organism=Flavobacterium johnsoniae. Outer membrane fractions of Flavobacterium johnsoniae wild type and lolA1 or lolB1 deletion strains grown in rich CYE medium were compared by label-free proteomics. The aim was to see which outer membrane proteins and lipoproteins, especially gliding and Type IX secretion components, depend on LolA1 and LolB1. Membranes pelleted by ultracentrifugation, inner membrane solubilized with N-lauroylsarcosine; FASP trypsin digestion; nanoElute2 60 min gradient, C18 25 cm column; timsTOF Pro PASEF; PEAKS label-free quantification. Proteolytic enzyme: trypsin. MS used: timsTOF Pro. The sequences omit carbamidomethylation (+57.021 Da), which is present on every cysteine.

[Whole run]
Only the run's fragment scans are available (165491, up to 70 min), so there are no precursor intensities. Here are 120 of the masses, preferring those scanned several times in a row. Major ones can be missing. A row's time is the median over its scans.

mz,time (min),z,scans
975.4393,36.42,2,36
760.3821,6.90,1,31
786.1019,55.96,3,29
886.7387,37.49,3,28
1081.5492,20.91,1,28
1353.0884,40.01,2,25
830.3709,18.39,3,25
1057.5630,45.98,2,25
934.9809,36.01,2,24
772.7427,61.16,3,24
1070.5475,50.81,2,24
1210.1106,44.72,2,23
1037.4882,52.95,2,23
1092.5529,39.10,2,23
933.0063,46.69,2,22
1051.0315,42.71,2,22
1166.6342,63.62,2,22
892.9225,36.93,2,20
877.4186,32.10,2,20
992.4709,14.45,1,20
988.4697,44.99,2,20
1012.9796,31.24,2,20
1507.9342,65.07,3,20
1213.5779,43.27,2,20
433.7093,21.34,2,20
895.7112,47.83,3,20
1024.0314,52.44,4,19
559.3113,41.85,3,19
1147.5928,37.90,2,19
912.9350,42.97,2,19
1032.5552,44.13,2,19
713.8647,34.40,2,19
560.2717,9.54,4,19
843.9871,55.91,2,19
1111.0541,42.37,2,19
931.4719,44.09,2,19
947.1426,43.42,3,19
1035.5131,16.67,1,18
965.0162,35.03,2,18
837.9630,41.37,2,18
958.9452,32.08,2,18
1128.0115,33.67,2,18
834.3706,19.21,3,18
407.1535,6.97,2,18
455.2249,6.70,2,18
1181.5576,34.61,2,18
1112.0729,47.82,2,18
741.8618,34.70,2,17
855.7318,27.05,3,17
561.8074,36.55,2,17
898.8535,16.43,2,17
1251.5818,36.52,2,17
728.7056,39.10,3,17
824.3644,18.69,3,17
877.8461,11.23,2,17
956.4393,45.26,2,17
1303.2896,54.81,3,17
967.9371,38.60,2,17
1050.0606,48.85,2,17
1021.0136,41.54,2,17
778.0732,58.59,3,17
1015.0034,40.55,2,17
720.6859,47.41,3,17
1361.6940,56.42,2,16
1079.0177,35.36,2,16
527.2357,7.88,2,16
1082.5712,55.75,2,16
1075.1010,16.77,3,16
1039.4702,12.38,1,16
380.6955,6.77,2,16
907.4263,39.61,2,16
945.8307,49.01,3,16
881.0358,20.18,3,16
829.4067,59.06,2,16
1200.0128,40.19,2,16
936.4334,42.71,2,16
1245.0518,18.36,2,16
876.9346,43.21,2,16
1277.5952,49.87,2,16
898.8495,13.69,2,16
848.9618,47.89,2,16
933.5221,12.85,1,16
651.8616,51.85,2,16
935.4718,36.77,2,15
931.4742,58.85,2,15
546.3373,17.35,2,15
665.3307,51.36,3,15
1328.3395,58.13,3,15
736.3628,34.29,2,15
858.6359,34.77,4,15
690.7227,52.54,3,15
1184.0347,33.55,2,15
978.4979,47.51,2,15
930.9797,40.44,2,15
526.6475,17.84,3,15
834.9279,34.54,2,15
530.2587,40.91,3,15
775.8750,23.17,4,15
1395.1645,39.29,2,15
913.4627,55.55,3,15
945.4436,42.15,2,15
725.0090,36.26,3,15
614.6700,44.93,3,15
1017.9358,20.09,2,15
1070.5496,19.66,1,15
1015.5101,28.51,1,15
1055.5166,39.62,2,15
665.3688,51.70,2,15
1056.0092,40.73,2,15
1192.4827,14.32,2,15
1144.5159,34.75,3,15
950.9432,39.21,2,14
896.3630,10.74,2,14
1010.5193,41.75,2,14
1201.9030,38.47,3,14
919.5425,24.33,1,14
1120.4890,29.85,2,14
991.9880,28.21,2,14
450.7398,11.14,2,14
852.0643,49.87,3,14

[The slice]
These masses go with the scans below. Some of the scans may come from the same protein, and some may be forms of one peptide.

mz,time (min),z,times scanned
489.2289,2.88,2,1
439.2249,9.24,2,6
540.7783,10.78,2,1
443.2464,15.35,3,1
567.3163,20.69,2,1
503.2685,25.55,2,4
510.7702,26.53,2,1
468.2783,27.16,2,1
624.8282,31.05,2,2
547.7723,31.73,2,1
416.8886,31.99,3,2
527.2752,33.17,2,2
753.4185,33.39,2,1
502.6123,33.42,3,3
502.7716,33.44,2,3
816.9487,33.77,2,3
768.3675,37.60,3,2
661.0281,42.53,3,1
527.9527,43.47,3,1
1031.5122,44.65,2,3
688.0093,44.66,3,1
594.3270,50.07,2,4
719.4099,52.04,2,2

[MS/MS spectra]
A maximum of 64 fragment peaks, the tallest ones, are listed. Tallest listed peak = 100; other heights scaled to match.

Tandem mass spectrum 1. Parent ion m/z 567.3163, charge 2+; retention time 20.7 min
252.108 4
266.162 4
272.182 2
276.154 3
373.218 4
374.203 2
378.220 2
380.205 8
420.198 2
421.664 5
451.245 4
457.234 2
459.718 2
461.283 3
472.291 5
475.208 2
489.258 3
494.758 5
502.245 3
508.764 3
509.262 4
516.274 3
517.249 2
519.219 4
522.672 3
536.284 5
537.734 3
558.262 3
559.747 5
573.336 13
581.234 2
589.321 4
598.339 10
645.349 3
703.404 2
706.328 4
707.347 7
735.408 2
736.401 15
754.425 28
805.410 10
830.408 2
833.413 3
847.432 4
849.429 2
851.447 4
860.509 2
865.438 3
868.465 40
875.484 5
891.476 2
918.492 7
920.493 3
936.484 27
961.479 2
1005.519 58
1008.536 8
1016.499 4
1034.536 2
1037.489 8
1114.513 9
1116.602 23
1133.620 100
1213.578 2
What each peak is: y4 = 598.34; y6 +GV = 754.43; y7 +N = 868.47; y8 +H = 1005.52; b2 +KH = 266.16; b3 +N = 380.21; b5 +GV = 536.28; y7-NH3 = 851.45; y8-NH3^2+ = 494.76; b4-NH3 = 420.20; precursor = 1133.62
Peptide candidates:
* KHNGVFYLR (99%)
From: Glutamate--tRNA ligase (gltX, A5FL73)

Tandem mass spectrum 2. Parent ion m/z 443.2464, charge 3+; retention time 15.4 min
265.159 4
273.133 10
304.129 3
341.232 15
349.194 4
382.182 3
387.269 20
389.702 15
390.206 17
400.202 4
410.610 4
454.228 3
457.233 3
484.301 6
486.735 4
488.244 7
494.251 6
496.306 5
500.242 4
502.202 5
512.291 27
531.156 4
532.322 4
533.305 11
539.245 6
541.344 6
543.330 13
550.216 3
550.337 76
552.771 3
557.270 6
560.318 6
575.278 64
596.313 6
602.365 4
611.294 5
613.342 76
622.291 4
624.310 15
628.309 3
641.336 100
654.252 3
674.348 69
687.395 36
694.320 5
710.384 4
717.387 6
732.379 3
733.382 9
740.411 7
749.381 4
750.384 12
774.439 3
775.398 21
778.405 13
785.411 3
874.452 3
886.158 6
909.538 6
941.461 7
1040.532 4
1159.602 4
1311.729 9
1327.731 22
What each peak is: y3 +VIR = 387.27; y4 +Y = 550.34; y5 +H = 687.40; y8^2+ +NGE = 494.25; b3 +RIA = 341.23; b5 +NG = 512.29; b6 +E = 641.34; b7 +H = 778.41; b7^2+ = 389.70; b8 +Y = 941.46; b9 +V = 1040.53; y4-H2O = 532.32; y4-NH3 = 533.31; y6-NH3^2+ = 400.20; b6-NH3 = 624.31; a5 = 484.30; a6 = 613.34; precursor = 1327.73
Peptide candidates:
* RIANGEHYVIR (99%)
From: Glutamate--tRNA ligase (gltX, A5FL73)

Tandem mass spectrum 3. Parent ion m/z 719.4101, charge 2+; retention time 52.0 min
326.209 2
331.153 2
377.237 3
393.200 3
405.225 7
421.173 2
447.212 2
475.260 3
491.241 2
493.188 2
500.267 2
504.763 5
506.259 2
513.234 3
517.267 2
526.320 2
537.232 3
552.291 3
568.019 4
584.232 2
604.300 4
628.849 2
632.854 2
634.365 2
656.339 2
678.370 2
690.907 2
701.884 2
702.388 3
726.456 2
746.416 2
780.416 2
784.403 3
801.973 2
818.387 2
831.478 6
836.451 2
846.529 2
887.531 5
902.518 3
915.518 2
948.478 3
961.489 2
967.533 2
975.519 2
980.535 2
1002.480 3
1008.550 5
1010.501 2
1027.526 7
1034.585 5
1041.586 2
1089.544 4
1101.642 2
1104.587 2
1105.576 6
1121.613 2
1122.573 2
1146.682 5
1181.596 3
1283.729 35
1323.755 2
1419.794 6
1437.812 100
What each peak is: y10 = 1146.68; y11 +H = 1283.73; y12^2+ +P = 690.91; b4 = 405.23; b5 +F = 552.29; b7 +DI = 780.42; b9^2+ +VE = 504.76; b10 +I = 1121.61; precursor = 1437.81
Peptide candidates:
* GPHLFDIVEIIGK (99%)
From: Glutamate--tRNA ligase (gltX, A5FL73)

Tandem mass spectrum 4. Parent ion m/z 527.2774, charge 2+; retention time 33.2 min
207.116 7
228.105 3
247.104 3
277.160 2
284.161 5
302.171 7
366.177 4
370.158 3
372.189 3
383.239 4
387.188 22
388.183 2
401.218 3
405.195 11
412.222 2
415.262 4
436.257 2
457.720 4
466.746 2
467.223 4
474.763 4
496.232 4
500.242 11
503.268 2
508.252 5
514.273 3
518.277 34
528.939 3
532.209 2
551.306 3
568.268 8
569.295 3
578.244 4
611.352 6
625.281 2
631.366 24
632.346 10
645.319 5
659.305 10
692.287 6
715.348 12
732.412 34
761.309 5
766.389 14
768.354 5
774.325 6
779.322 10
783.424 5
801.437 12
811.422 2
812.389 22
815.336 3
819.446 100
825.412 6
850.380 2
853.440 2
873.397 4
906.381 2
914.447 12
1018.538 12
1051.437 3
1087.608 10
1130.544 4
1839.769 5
What each peak is: y3 +EEK = 405.20; y4 +L = 518.28; y5 +I = 631.37; y6 +T = 732.41; y7 +S = 819.45; y3-H2O = 387.19; y7-H2O = 801.44; y7-H2O^2+ = 401.22; y8-H2O^2+ = 474.76; a2 = 207.12; int. STI-H2O = 284.16; int. STI = 302.17
Peptide candidates:
* SFSTILEEK (99%)
From: Glutamate--tRNA ligase (gltX, A5FL73)

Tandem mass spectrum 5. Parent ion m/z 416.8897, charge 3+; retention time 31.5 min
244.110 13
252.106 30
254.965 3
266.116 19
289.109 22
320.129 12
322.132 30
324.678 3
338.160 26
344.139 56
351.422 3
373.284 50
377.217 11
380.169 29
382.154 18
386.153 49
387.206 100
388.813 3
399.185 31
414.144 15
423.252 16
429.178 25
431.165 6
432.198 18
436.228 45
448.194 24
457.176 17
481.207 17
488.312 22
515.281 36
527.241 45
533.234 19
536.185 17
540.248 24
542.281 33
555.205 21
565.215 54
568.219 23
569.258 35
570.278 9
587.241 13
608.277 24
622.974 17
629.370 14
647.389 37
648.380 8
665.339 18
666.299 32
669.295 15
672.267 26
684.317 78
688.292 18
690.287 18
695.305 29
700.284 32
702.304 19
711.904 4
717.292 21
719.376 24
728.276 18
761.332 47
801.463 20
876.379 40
What each peak is: y3 +LIK = 373.28; y6 +HQY = 801.46; b3 +WFN = 448.19; b6 +HQY = 876.38; y5-NH3 = 647.39; b3-NH3 = 431.17; b4-NH3 = 568.22; b5-H2O = 695.31
Peptide candidates:
* WFNHQYLIK (50%)
From: Glutamate--tRNA ligase (gltX, A5FL73), if the peptide is right

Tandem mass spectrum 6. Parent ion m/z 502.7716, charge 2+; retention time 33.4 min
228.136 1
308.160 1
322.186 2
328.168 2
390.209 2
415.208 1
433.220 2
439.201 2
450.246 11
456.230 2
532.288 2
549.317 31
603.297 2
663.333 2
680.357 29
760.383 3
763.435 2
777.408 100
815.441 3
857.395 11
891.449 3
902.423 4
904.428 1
What each peak is: y2 +FR = 322.19; y3 +Q = 450.25; y4 +V = 549.32; y5 +M = 680.36; y6 +P = 777.41; y7 +N = 891.45; b2 +LN = 228.14; b4 +PM = 456.23; y3-NH3 = 433.22; y4-NH3 = 532.29; y5-NH3 = 663.33; y6-NH3 = 760.38; b3-NH3 = 308.16; b4-NH3 = 439.20; int. PMV = 328.17; int. PMVQF = 603.30
Peptide candidates:
* LNPMVQFR (99%)
From: Aminopeptidase (Fjoh_4511, A5FBB6)

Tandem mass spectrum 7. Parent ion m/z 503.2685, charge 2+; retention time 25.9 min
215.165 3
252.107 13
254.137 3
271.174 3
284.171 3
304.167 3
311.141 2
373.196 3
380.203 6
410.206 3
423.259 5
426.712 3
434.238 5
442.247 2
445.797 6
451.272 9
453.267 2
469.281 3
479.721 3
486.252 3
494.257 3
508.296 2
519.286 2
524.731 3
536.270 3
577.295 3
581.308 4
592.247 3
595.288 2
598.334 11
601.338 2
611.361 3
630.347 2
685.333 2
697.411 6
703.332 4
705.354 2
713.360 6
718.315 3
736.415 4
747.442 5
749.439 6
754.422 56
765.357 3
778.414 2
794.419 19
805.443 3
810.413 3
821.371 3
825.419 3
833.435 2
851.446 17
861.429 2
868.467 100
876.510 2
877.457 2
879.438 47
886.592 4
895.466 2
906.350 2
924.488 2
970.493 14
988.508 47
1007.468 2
Relative to scan 1, this peptide measures about 128.10 Da lighter. Shared peaks include scan 1's y4, y6 and y7. Shifted by that mass: scan 1's b3 to 252.11 (b2 here).
What each peak is: y3 +YLR = 451.27; y4 +F = 598.33; y5 +V = 697.41; y6 +G = 754.42; y7 +N = 868.47; b2 +HN = 252.11; y2-NH3 = 271.17; y3-NH3 = 434.24; y4-NH3 = 581.31; y7-NH3 = 851.45; precursor-H2O^2+ = 494.26; int. GVF = 304.17; int. FY = 311.14; int. VFY = 410.21
Peptide candidates:
* HNGVFYLR (99%)
From: Glutamate--tRNA ligase (gltX, A5FL73)

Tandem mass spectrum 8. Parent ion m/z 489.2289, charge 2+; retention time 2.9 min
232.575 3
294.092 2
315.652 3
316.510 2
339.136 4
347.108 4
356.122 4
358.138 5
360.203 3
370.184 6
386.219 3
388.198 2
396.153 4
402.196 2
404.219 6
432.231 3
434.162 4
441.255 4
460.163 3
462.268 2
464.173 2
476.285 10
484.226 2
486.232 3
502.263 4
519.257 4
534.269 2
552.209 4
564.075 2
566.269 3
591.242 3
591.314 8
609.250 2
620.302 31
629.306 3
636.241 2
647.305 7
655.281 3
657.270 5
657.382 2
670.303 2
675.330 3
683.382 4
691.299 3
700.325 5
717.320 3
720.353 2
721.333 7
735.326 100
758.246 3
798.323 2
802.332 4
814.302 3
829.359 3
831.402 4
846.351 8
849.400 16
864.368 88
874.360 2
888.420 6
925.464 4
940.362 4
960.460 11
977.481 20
What each peak is: y3 +QTR = 404.22; y4 +D = 519.26; y5 +T = 620.30; y6 +D = 735.33; y7 +E = 864.37; y3-H2O = 386.22; y6-H2O = 717.32; y7-H2O = 846.35
Peptide candidates:
* IEDTDQTR (99%)
From: Glutamate--tRNA ligase (gltX, A5FL73)

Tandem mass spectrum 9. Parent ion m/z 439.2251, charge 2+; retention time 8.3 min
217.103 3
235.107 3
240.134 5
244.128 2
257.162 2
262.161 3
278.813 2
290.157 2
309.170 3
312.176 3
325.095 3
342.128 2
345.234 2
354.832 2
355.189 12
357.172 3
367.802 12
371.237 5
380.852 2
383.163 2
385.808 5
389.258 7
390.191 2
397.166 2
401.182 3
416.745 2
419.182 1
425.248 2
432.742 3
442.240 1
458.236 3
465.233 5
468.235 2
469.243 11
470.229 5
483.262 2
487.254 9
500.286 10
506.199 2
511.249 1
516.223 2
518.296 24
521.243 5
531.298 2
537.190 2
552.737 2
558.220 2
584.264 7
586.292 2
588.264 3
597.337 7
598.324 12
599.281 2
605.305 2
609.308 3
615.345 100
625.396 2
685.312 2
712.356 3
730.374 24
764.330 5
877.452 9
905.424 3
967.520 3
What each peak is: y3 +KNK = 389.26; y4 +E = 518.30; y5 +P = 615.35; y6 +D = 730.37; y2-NH3 = 244.13; y3-H2O = 371.24; y4-H2O = 500.29; y5-H2O = 597.34; y5-NH3 = 598.32; y6-H2O = 712.36; b5-H2O = 599.28; b6-H2O^2+ = 357.17; a2 = 235.11; int. DPE = 342.13; int. PEKN = 469.24
Peptide candidates:
* FDPEKNK (98%)
From: Glutamate--tRNA ligase (gltX, A5FL73)

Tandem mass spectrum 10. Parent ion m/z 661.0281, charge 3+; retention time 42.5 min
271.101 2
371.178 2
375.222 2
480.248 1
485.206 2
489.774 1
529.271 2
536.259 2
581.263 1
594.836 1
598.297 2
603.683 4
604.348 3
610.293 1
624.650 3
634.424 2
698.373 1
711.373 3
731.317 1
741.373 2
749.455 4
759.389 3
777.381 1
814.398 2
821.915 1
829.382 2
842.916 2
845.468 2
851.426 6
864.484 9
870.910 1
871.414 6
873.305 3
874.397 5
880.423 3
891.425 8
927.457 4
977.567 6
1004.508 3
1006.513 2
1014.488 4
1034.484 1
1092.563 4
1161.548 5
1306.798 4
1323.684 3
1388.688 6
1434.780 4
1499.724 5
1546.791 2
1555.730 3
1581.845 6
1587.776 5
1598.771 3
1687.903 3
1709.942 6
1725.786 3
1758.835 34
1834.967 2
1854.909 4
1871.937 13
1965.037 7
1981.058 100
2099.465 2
What each peak is: y5 = 634.42; y6 +D = 749.46; y7 +D = 864.48; y8 +L = 977.57; y12 = 1434.78; y13 +F = 1581.85; y14 +K = 1709.94; b7 = 777.38; b8 +N = 891.43; b9 +L = 1004.51; b15 = 1687.90; b16 +F = 1834.97; b5-H2O = 529.27; b8-NH3 = 874.40; precursor = 1981.06
Peptide candidates:
* GDVKFETNLLDDKVLFK (99%)
From: Glutamate--tRNA ligase (gltX, A5FL73)

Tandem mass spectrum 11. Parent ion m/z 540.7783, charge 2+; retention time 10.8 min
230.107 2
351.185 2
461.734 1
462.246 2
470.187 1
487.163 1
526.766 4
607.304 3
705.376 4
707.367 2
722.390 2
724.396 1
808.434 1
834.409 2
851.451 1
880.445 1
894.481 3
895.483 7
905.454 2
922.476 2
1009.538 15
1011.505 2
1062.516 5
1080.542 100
What each peak is: y5 = 722.39; y6 +E = 851.45; y7 +A = 922.48; y7^2+ = 461.73; y5-NH3 = 705.38; y6-NH3 = 834.41; y7-NH3 = 905.45; precursor = 1080.54
Peptide candidates:
* ASAEVEYRR (90%)
From: Aminopeptidase (Fjoh_4511, A5FBB6)

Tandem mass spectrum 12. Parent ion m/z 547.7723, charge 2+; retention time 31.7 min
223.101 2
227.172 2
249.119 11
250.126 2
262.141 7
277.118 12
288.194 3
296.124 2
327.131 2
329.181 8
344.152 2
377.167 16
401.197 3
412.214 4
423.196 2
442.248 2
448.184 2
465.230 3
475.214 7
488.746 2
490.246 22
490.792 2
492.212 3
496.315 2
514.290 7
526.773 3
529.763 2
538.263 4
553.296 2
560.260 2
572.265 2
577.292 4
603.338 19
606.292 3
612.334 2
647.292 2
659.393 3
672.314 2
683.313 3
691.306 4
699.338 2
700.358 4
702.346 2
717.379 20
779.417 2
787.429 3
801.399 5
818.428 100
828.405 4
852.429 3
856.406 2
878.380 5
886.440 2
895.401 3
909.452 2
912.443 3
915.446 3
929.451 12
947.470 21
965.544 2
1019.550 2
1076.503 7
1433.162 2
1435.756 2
What each peak is: y2 +DK = 262.14; y3 +D = 377.17; y4 +L = 490.25; y5 +L = 603.34; y6 +N = 717.38; y7 +T = 818.43; y8 +E = 947.47; b2 +FE = 277.12; b4 +TN = 492.21; y7-NH3 = 801.40; y7-NH3^2+ = 401.20; y8-H2O = 929.45; y8-H2O^2+ = 465.23; b6-H2O = 700.36; a2 = 249.12; int. TNL = 329.18
Peptide candidates:
* FETNLLDDK (99%)
From: Glutamate--tRNA ligase (gltX, A5FL73)

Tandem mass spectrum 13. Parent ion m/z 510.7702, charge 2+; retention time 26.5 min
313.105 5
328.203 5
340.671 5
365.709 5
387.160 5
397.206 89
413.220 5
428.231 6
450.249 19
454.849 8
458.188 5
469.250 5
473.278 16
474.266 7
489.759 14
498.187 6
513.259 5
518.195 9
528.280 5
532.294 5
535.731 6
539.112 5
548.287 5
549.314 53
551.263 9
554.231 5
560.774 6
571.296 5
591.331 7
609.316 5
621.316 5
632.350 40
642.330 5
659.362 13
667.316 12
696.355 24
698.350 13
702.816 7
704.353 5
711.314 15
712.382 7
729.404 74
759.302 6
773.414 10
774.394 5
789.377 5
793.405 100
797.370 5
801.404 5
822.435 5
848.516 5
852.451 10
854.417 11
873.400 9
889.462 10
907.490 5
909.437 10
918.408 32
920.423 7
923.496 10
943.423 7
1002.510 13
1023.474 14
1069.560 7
Compared with scan 6, this peptide measures about 16.00 Da heavier. Recurring here: scan 6's y3 and y4. Shifted by that mass: that scan's y5 to 696.36, y6 to 793.41.
What each peak is: y3 +QFR = 450.25; y4 +V = 549.31; y5 +M[Oxidation] = 696.36; y6 +P = 793.41; y6^2+ = 397.21; b5 = 571.30; y4-NH3 = 532.29; y5-CH4SO = 632.35; y6-CH4SO = 729.40
Peptide candidates:
* LNPM[Oxidation]VQFR (98%)
From: Aminopeptidase (Fjoh_4511, A5FBB6)

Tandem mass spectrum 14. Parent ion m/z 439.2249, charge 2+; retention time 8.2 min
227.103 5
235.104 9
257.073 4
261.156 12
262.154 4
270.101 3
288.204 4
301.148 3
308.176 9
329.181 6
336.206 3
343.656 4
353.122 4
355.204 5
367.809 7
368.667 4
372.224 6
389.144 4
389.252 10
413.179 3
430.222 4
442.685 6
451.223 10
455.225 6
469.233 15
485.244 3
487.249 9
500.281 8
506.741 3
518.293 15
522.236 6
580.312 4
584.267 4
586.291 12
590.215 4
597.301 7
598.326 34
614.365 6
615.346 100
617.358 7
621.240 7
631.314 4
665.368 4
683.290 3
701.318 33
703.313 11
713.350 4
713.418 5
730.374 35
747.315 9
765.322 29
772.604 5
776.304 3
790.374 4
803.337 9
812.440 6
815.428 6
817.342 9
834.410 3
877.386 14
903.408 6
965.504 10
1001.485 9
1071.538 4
The same precursor as scan 9 and at about the same time. Recurring here: that scan's y3, y4, y5 and y6.
What each peak is: y2 +NK = 261.16; y3 +K = 389.25; y4 +E = 518.29; y5 +P = 615.35; y5^2+ = 308.18; y6 +D = 730.37; y3-NH3 = 372.22; y4-H2O = 500.28; y5-NH3 = 598.33; y6-NH3 = 713.35; precursor-H2O^2+ = 430.22; int. PE = 227.10
Peptide candidates:
* FDPEKNK (98%)
From: Glutamate--tRNA ligase (gltX, A5FL73)

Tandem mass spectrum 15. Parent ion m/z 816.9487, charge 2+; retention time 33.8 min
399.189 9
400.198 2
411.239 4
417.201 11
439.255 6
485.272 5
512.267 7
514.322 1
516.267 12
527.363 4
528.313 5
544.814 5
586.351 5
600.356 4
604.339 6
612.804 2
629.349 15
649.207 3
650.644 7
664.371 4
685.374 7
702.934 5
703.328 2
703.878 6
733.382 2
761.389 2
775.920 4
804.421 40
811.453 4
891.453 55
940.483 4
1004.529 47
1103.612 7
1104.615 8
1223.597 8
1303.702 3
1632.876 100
What each peak is: y5 = 604.34; y6 +E = 733.38; y7 +A = 804.42; y8 +S = 891.45; y9 +I = 1004.53; y10 +V = 1103.61; y12 +SL = 1303.70; b4 = 417.20; b6 +LV = 629.35; b4-H2O = 399.19; b5-H2O = 512.27; b8-H2O = 811.45; precursor = 1632.88; y10 M+1 = 1104.62
Peptide candidates:
* LDTSLVISAEETAKR (99%)
From: Glutamate--tRNA ligase (gltX, A5FL73)

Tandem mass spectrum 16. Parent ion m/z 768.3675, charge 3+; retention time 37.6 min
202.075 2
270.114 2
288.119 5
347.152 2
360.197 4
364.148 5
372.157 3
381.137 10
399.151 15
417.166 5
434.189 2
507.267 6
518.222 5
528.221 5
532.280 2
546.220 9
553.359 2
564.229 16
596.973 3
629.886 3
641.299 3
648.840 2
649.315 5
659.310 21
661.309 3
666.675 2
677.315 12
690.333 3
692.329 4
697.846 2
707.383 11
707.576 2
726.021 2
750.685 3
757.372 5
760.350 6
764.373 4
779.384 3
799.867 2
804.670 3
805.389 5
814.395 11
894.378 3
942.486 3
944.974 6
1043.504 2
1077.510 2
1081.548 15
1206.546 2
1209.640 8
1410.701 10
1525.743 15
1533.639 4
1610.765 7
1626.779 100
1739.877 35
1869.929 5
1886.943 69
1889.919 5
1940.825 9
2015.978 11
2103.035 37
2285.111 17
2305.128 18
What each peak is: y3 +NAR = 360.20; y4 +F = 507.27; y6 +SI = 707.38; y9 +PNY = 1081.55; y10 +K = 1209.64; y11^2+ +S = 648.84; y12 +N = 1410.70; y13 +D = 1525.74; y14 +T = 1626.78; y15 +I = 1739.88; y16 +F = 1886.94; y17 +E = 2015.98; y18 +S = 2103.04; b3 +EAS = 288.12; b4 +E = 417.17; b5 +F = 564.23; b6 +I = 677.32; y14-NH3^2+ = 805.39; y16-NH3 = 1869.93; y18-NH3^2+ = 1043.50; b4-H2O = 399.15; b5-H2O = 546.22; b6-H2O = 659.31; b7-H2O = 760.35; int. SEF = 364.15
Peptide candidates:
* EASEFITDNSKPNYSIFNAR (99%)
From: Aminopeptidase (Fjoh_4511, A5FBB6)

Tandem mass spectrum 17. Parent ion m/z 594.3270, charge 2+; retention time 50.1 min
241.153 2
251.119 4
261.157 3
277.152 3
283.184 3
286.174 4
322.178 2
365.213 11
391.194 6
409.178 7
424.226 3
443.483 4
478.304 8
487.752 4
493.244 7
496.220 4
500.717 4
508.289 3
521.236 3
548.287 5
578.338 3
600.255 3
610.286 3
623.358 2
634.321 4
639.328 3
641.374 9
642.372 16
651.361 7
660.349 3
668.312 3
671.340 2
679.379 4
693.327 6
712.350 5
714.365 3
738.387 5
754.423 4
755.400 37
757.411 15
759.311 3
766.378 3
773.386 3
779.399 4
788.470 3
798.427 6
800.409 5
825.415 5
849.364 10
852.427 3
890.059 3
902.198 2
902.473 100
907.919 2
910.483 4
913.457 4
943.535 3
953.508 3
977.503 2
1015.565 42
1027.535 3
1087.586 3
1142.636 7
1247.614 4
What each peak is: y3 +FAK = 365.21; y4 +L = 478.30; y5 +Y = 641.37; y6 +N = 755.40; y7 +F = 902.47; y8 +L = 1015.57; y8^2+ = 508.29; b3 +TAL = 286.17; y6-NH3 = 738.39; b6-NH3 = 693.33; int. YL = 277.15; int. YLF = 424.23
Peptide candidates:
* TALFNYLFAK (99%)
From: Glutamate--tRNA ligase (gltX, A5FL73)

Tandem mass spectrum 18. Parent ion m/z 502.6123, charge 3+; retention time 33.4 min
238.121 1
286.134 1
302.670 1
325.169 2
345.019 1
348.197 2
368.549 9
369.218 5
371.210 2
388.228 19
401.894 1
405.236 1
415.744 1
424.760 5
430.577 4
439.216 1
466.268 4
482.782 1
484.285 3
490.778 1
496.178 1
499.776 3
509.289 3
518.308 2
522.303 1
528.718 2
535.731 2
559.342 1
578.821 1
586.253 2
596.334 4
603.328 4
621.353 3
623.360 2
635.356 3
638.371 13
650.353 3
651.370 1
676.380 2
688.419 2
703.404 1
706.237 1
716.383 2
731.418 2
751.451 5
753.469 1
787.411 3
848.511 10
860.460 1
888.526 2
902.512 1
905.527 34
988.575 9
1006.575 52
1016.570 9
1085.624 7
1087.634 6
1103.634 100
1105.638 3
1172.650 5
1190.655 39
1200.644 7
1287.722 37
What each peak is: y4 = 388.23; y6 +HI = 638.37; y7 +L = 751.45; y8 +P = 848.51; y8^2+ = 424.76; y9 +G = 905.53; y10 +T = 1006.58; y11 +P = 1103.63; y12 +S = 1190.66; y13 +P = 1287.72; y4-NH3 = 371.21; y5-NH3 = 484.29; y6-NH3 = 621.35; y10-H2O = 988.58; y11-H2O = 1085.62; y12-H2O = 1172.65; y13-H2O^2+ = 635.36; int. PLHIG = 518.31
Peptide candidates:
* FAPSPTGPLHIGGVR (99%)
From: Glutamate--tRNA ligase (gltX, A5FL73)

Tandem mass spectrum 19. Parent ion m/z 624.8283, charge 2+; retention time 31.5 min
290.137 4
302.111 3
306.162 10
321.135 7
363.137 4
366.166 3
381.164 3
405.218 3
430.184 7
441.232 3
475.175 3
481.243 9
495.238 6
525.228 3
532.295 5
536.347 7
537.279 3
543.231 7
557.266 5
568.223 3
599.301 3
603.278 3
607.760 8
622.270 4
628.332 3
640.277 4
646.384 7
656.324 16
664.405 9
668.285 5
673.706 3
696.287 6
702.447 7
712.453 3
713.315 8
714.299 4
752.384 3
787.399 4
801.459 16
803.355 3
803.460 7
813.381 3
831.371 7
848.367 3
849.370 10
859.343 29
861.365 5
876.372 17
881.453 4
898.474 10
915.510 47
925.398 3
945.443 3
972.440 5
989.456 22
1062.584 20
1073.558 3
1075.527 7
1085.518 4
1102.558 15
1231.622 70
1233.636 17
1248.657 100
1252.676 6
What each peak is: y4 = 536.35; y5 +Q = 664.41; y6 +H = 801.46; y7 +N = 915.51; y8 +F = 1062.58; b5 = 713.32; b6 +Y = 876.37; b7 +L = 989.46; b7^2+ = 495.24; b8 +I = 1102.56; y7-NH3 = 898.47; b3-H2O = 430.18; b4-NH3 = 568.22; b5-NH3 = 696.29; b6-NH3 = 859.34; b7-NH3 = 972.44; b8-NH3 = 1085.52; a2 = 306.16; precursor = 1248.66; int. QYL = 405.22; int. NHQY = 543.23
Peptide candidates:
* WFNHQYLIK (99%)
From: Glutamate--tRNA ligase (gltX, A5FL73)

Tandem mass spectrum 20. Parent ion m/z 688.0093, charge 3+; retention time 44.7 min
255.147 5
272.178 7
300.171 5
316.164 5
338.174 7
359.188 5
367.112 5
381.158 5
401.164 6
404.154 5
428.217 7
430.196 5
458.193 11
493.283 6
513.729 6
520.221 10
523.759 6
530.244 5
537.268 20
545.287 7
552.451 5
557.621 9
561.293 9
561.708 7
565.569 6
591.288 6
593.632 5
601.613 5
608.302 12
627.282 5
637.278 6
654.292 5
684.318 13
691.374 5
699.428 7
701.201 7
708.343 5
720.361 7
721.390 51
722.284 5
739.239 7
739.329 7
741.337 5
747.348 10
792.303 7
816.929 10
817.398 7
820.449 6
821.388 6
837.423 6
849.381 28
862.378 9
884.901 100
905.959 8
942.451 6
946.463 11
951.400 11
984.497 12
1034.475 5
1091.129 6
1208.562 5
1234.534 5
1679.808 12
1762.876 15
What each peak is: y5 = 537.27; y6 +A = 608.30; y7 +I = 721.39; y8 +V = 820.45; y6-NH3 = 591.29; b4-H2O = 401.16; b5-H2O = 458.19
Peptide candidates:
* SETTGIFSQQYVIAEGGFK (60%)
From: Aminopeptidase (Fjoh_4511, A5FBB6), if the peptide is right

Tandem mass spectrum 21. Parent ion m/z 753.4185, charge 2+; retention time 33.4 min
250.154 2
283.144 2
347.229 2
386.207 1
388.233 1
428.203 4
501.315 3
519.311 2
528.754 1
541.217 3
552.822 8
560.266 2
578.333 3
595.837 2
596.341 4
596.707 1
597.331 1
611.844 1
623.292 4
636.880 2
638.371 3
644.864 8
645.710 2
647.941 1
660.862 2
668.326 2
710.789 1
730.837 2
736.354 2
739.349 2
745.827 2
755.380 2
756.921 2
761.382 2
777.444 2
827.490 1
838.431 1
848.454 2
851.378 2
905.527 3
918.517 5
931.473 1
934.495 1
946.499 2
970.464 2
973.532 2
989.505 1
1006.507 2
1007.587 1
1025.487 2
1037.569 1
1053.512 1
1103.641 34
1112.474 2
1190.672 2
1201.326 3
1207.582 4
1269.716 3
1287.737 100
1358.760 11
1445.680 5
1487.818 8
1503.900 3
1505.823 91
Same neutral mass as scan 18, in a different charge state and at about the same time. Recurring here: scan 18's y4, y6, y9, y11, y12 and y13.
What each peak is: y4 = 388.23; y5 +I = 501.32; y6 +H = 638.37; y9 +GPL = 905.53; y11 +PT = 1103.64; y12 +S = 1190.67; y12^2+ = 595.84; y13 +P = 1287.74; y14 +A = 1358.76; b8 = 755.38; y13-H2O = 1269.72; precursor = 1505.82
Peptide candidates:
* FAPSPTGPLHIGGVR (99%)
From: Glutamate--tRNA ligase (gltX, A5FL73)

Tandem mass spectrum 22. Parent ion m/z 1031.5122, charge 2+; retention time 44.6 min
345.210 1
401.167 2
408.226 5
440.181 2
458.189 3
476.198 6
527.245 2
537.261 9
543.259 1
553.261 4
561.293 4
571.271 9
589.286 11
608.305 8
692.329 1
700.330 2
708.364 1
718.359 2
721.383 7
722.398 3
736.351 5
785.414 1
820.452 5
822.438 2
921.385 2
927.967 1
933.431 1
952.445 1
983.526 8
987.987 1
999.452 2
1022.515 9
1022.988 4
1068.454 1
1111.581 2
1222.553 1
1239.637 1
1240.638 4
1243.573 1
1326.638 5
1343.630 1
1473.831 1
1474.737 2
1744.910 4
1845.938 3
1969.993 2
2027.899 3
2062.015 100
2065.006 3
What each peak is: y4 = 408.23; y5 +E = 537.26; y6 +A = 608.31; y7 +I = 721.38; y8 +V = 820.45; y9 +Y = 983.53; y10 +Q = 1111.58; y11 +Q = 1239.64; y15^2+ = 822.44; y16 +T = 1744.91; y17 +T = 1845.94; y18^2+ +E = 987.99; b5 = 476.20; b6 +I = 589.29; b7 +F = 736.35; y14-NH3^2+ = 785.41; b4-H2O = 401.17; b5-H2O = 458.19; b6-H2O = 571.27; b9-H2O = 933.43; precursor-H2O^2+ = 1022.52; precursor-NH3^2+ = 1022.99; precursor = 2062.02
Peptide candidates:
* SETTGIFSQQYVIAEGGFK (99%)
From: Aminopeptidase (Fjoh_4511, A5FBB6)

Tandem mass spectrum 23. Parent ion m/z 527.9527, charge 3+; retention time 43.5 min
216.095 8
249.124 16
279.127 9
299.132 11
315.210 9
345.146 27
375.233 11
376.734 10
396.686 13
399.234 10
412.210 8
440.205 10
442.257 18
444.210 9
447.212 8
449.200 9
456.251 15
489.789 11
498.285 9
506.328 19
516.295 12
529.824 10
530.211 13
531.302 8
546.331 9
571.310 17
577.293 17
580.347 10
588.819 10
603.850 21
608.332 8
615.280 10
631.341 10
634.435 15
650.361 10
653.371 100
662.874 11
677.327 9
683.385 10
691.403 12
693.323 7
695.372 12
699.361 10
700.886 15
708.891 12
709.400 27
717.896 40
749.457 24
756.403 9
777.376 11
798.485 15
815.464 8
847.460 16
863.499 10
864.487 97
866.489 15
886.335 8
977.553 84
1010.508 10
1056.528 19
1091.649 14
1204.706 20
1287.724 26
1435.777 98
Against scan 10, this peptide measures about 399.23 Da lighter. The peaks in common include scan 10's y5, y6, y7 and y8.
What each peak is: y4 = 506.33; y5 +K = 634.44; y6 +D = 749.46; y6^2+ = 375.23; y7 +D = 864.49; y8 +L = 977.55; y10 +NL = 1204.71; y11^2+ +T = 653.37; y12^2+ +E = 717.90; y7-NH3 = 847.46; y11-H2O = 1287.72; y12-H2O^2+ = 708.89; a2 = 249.12
Peptide candidates:
* FETNLLDDKVLFK (99%)
From: Glutamate--tRNA ligase (gltX, A5FL73)

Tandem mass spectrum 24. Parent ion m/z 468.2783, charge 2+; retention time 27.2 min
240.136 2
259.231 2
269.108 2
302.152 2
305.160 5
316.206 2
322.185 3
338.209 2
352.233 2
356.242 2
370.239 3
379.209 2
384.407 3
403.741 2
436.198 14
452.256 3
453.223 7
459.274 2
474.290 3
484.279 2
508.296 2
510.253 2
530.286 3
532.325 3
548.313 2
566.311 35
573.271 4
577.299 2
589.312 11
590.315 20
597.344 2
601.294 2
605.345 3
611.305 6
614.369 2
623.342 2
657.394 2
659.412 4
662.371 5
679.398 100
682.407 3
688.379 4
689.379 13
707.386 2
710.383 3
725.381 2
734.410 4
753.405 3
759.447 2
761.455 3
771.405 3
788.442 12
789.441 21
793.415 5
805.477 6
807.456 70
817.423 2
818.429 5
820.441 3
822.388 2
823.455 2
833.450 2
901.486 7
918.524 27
What each peak is: y2 +FR = 322.19; y3 +M = 453.22; y4 +I = 566.31; y5 +L = 679.40; y6 +Q = 807.46; b3 +KQL = 370.24; b5 +IM = 614.37; y2-NH3 = 305.16; y3-NH3 = 436.20; y5-NH3 = 662.37; b2-NH3 = 240.14; b3-H2O = 352.23; b5-NH3 = 597.34; precursor-H2O^2+ = 459.27
Peptide candidates:
* KQLIMFR (99%)
From: Aminopeptidase (Fjoh_4511, A5FBB6)

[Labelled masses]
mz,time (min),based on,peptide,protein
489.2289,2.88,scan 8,IEDTDQTR,gltX
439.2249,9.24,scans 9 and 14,FDPEKNK,gltX
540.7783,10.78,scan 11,ASAEVEYRR,Aminopeptidase (A5FBB6)
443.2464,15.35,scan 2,RIANGEHYVIR,gltX
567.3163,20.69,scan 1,KHNGVFYLR,gltX
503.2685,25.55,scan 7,HNGVFYLR,gltX
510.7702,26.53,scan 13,LNPM[Oxidation]VQFR,Aminopeptidase (A5FBB6)
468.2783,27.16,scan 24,KQLIMFR,Aminopeptidase (A5FBB6)
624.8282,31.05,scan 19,WFNHQYLIK,gltX
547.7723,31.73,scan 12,FETNLLDDK,gltX
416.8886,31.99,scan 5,WFNHQYLIK (uncertain),"gltX, if the peptide is right"
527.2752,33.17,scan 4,SFSTILEEK,gltX
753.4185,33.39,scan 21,FAPSPTGPLHIGGVR,gltX
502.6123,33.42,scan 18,FAPSPTGPLHIGGVR,gltX
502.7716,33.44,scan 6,LNPMVQFR,Aminopeptidase (A5FBB6)
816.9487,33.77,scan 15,LDTSLVISAEETAKR,gltX
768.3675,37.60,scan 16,EASEFITDNSKPNYSIFNAR,Aminopeptidase (A5FBB6)
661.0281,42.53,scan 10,GDVKFETNLLDDKVLFK,gltX
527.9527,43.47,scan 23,FETNLLDDKVLFK,gltX
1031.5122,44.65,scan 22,SETTGIFSQQYVIAEGGFK,Aminopeptidase (A5FBB6)
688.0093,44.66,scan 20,SETTGIFSQQYVIAEGGFK (uncertain),"Aminopeptidase (A5FBB6), if the peptide is right"
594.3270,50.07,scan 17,TALFNYLFAK,gltX
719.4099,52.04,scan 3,GPHLFDIVEIIGK,gltX

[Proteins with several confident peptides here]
- Scans 1, 2, 3, 4, 7, 8, 9, 10, 12, 14, 15, 17, 18, 19, 21 and 23: 14 peptides of Glutamate--tRNA ligase (gltX, A5FL73). These scans cover residues 9-50, 139-163, 180-196, 337-352, 361-369 and 475-487 of its 501 residues. Scan 5 may belong here too.
- Scans 6, 11, 13, 16, 22 and 24: 5 peptides of Aminopeptidase (Fjoh_4511, A5FBB6). These scans cover residues 664-671, 682-688, 695-714, 741-749 and 796-814 of its 915 residues. Scan 20 may belong here too.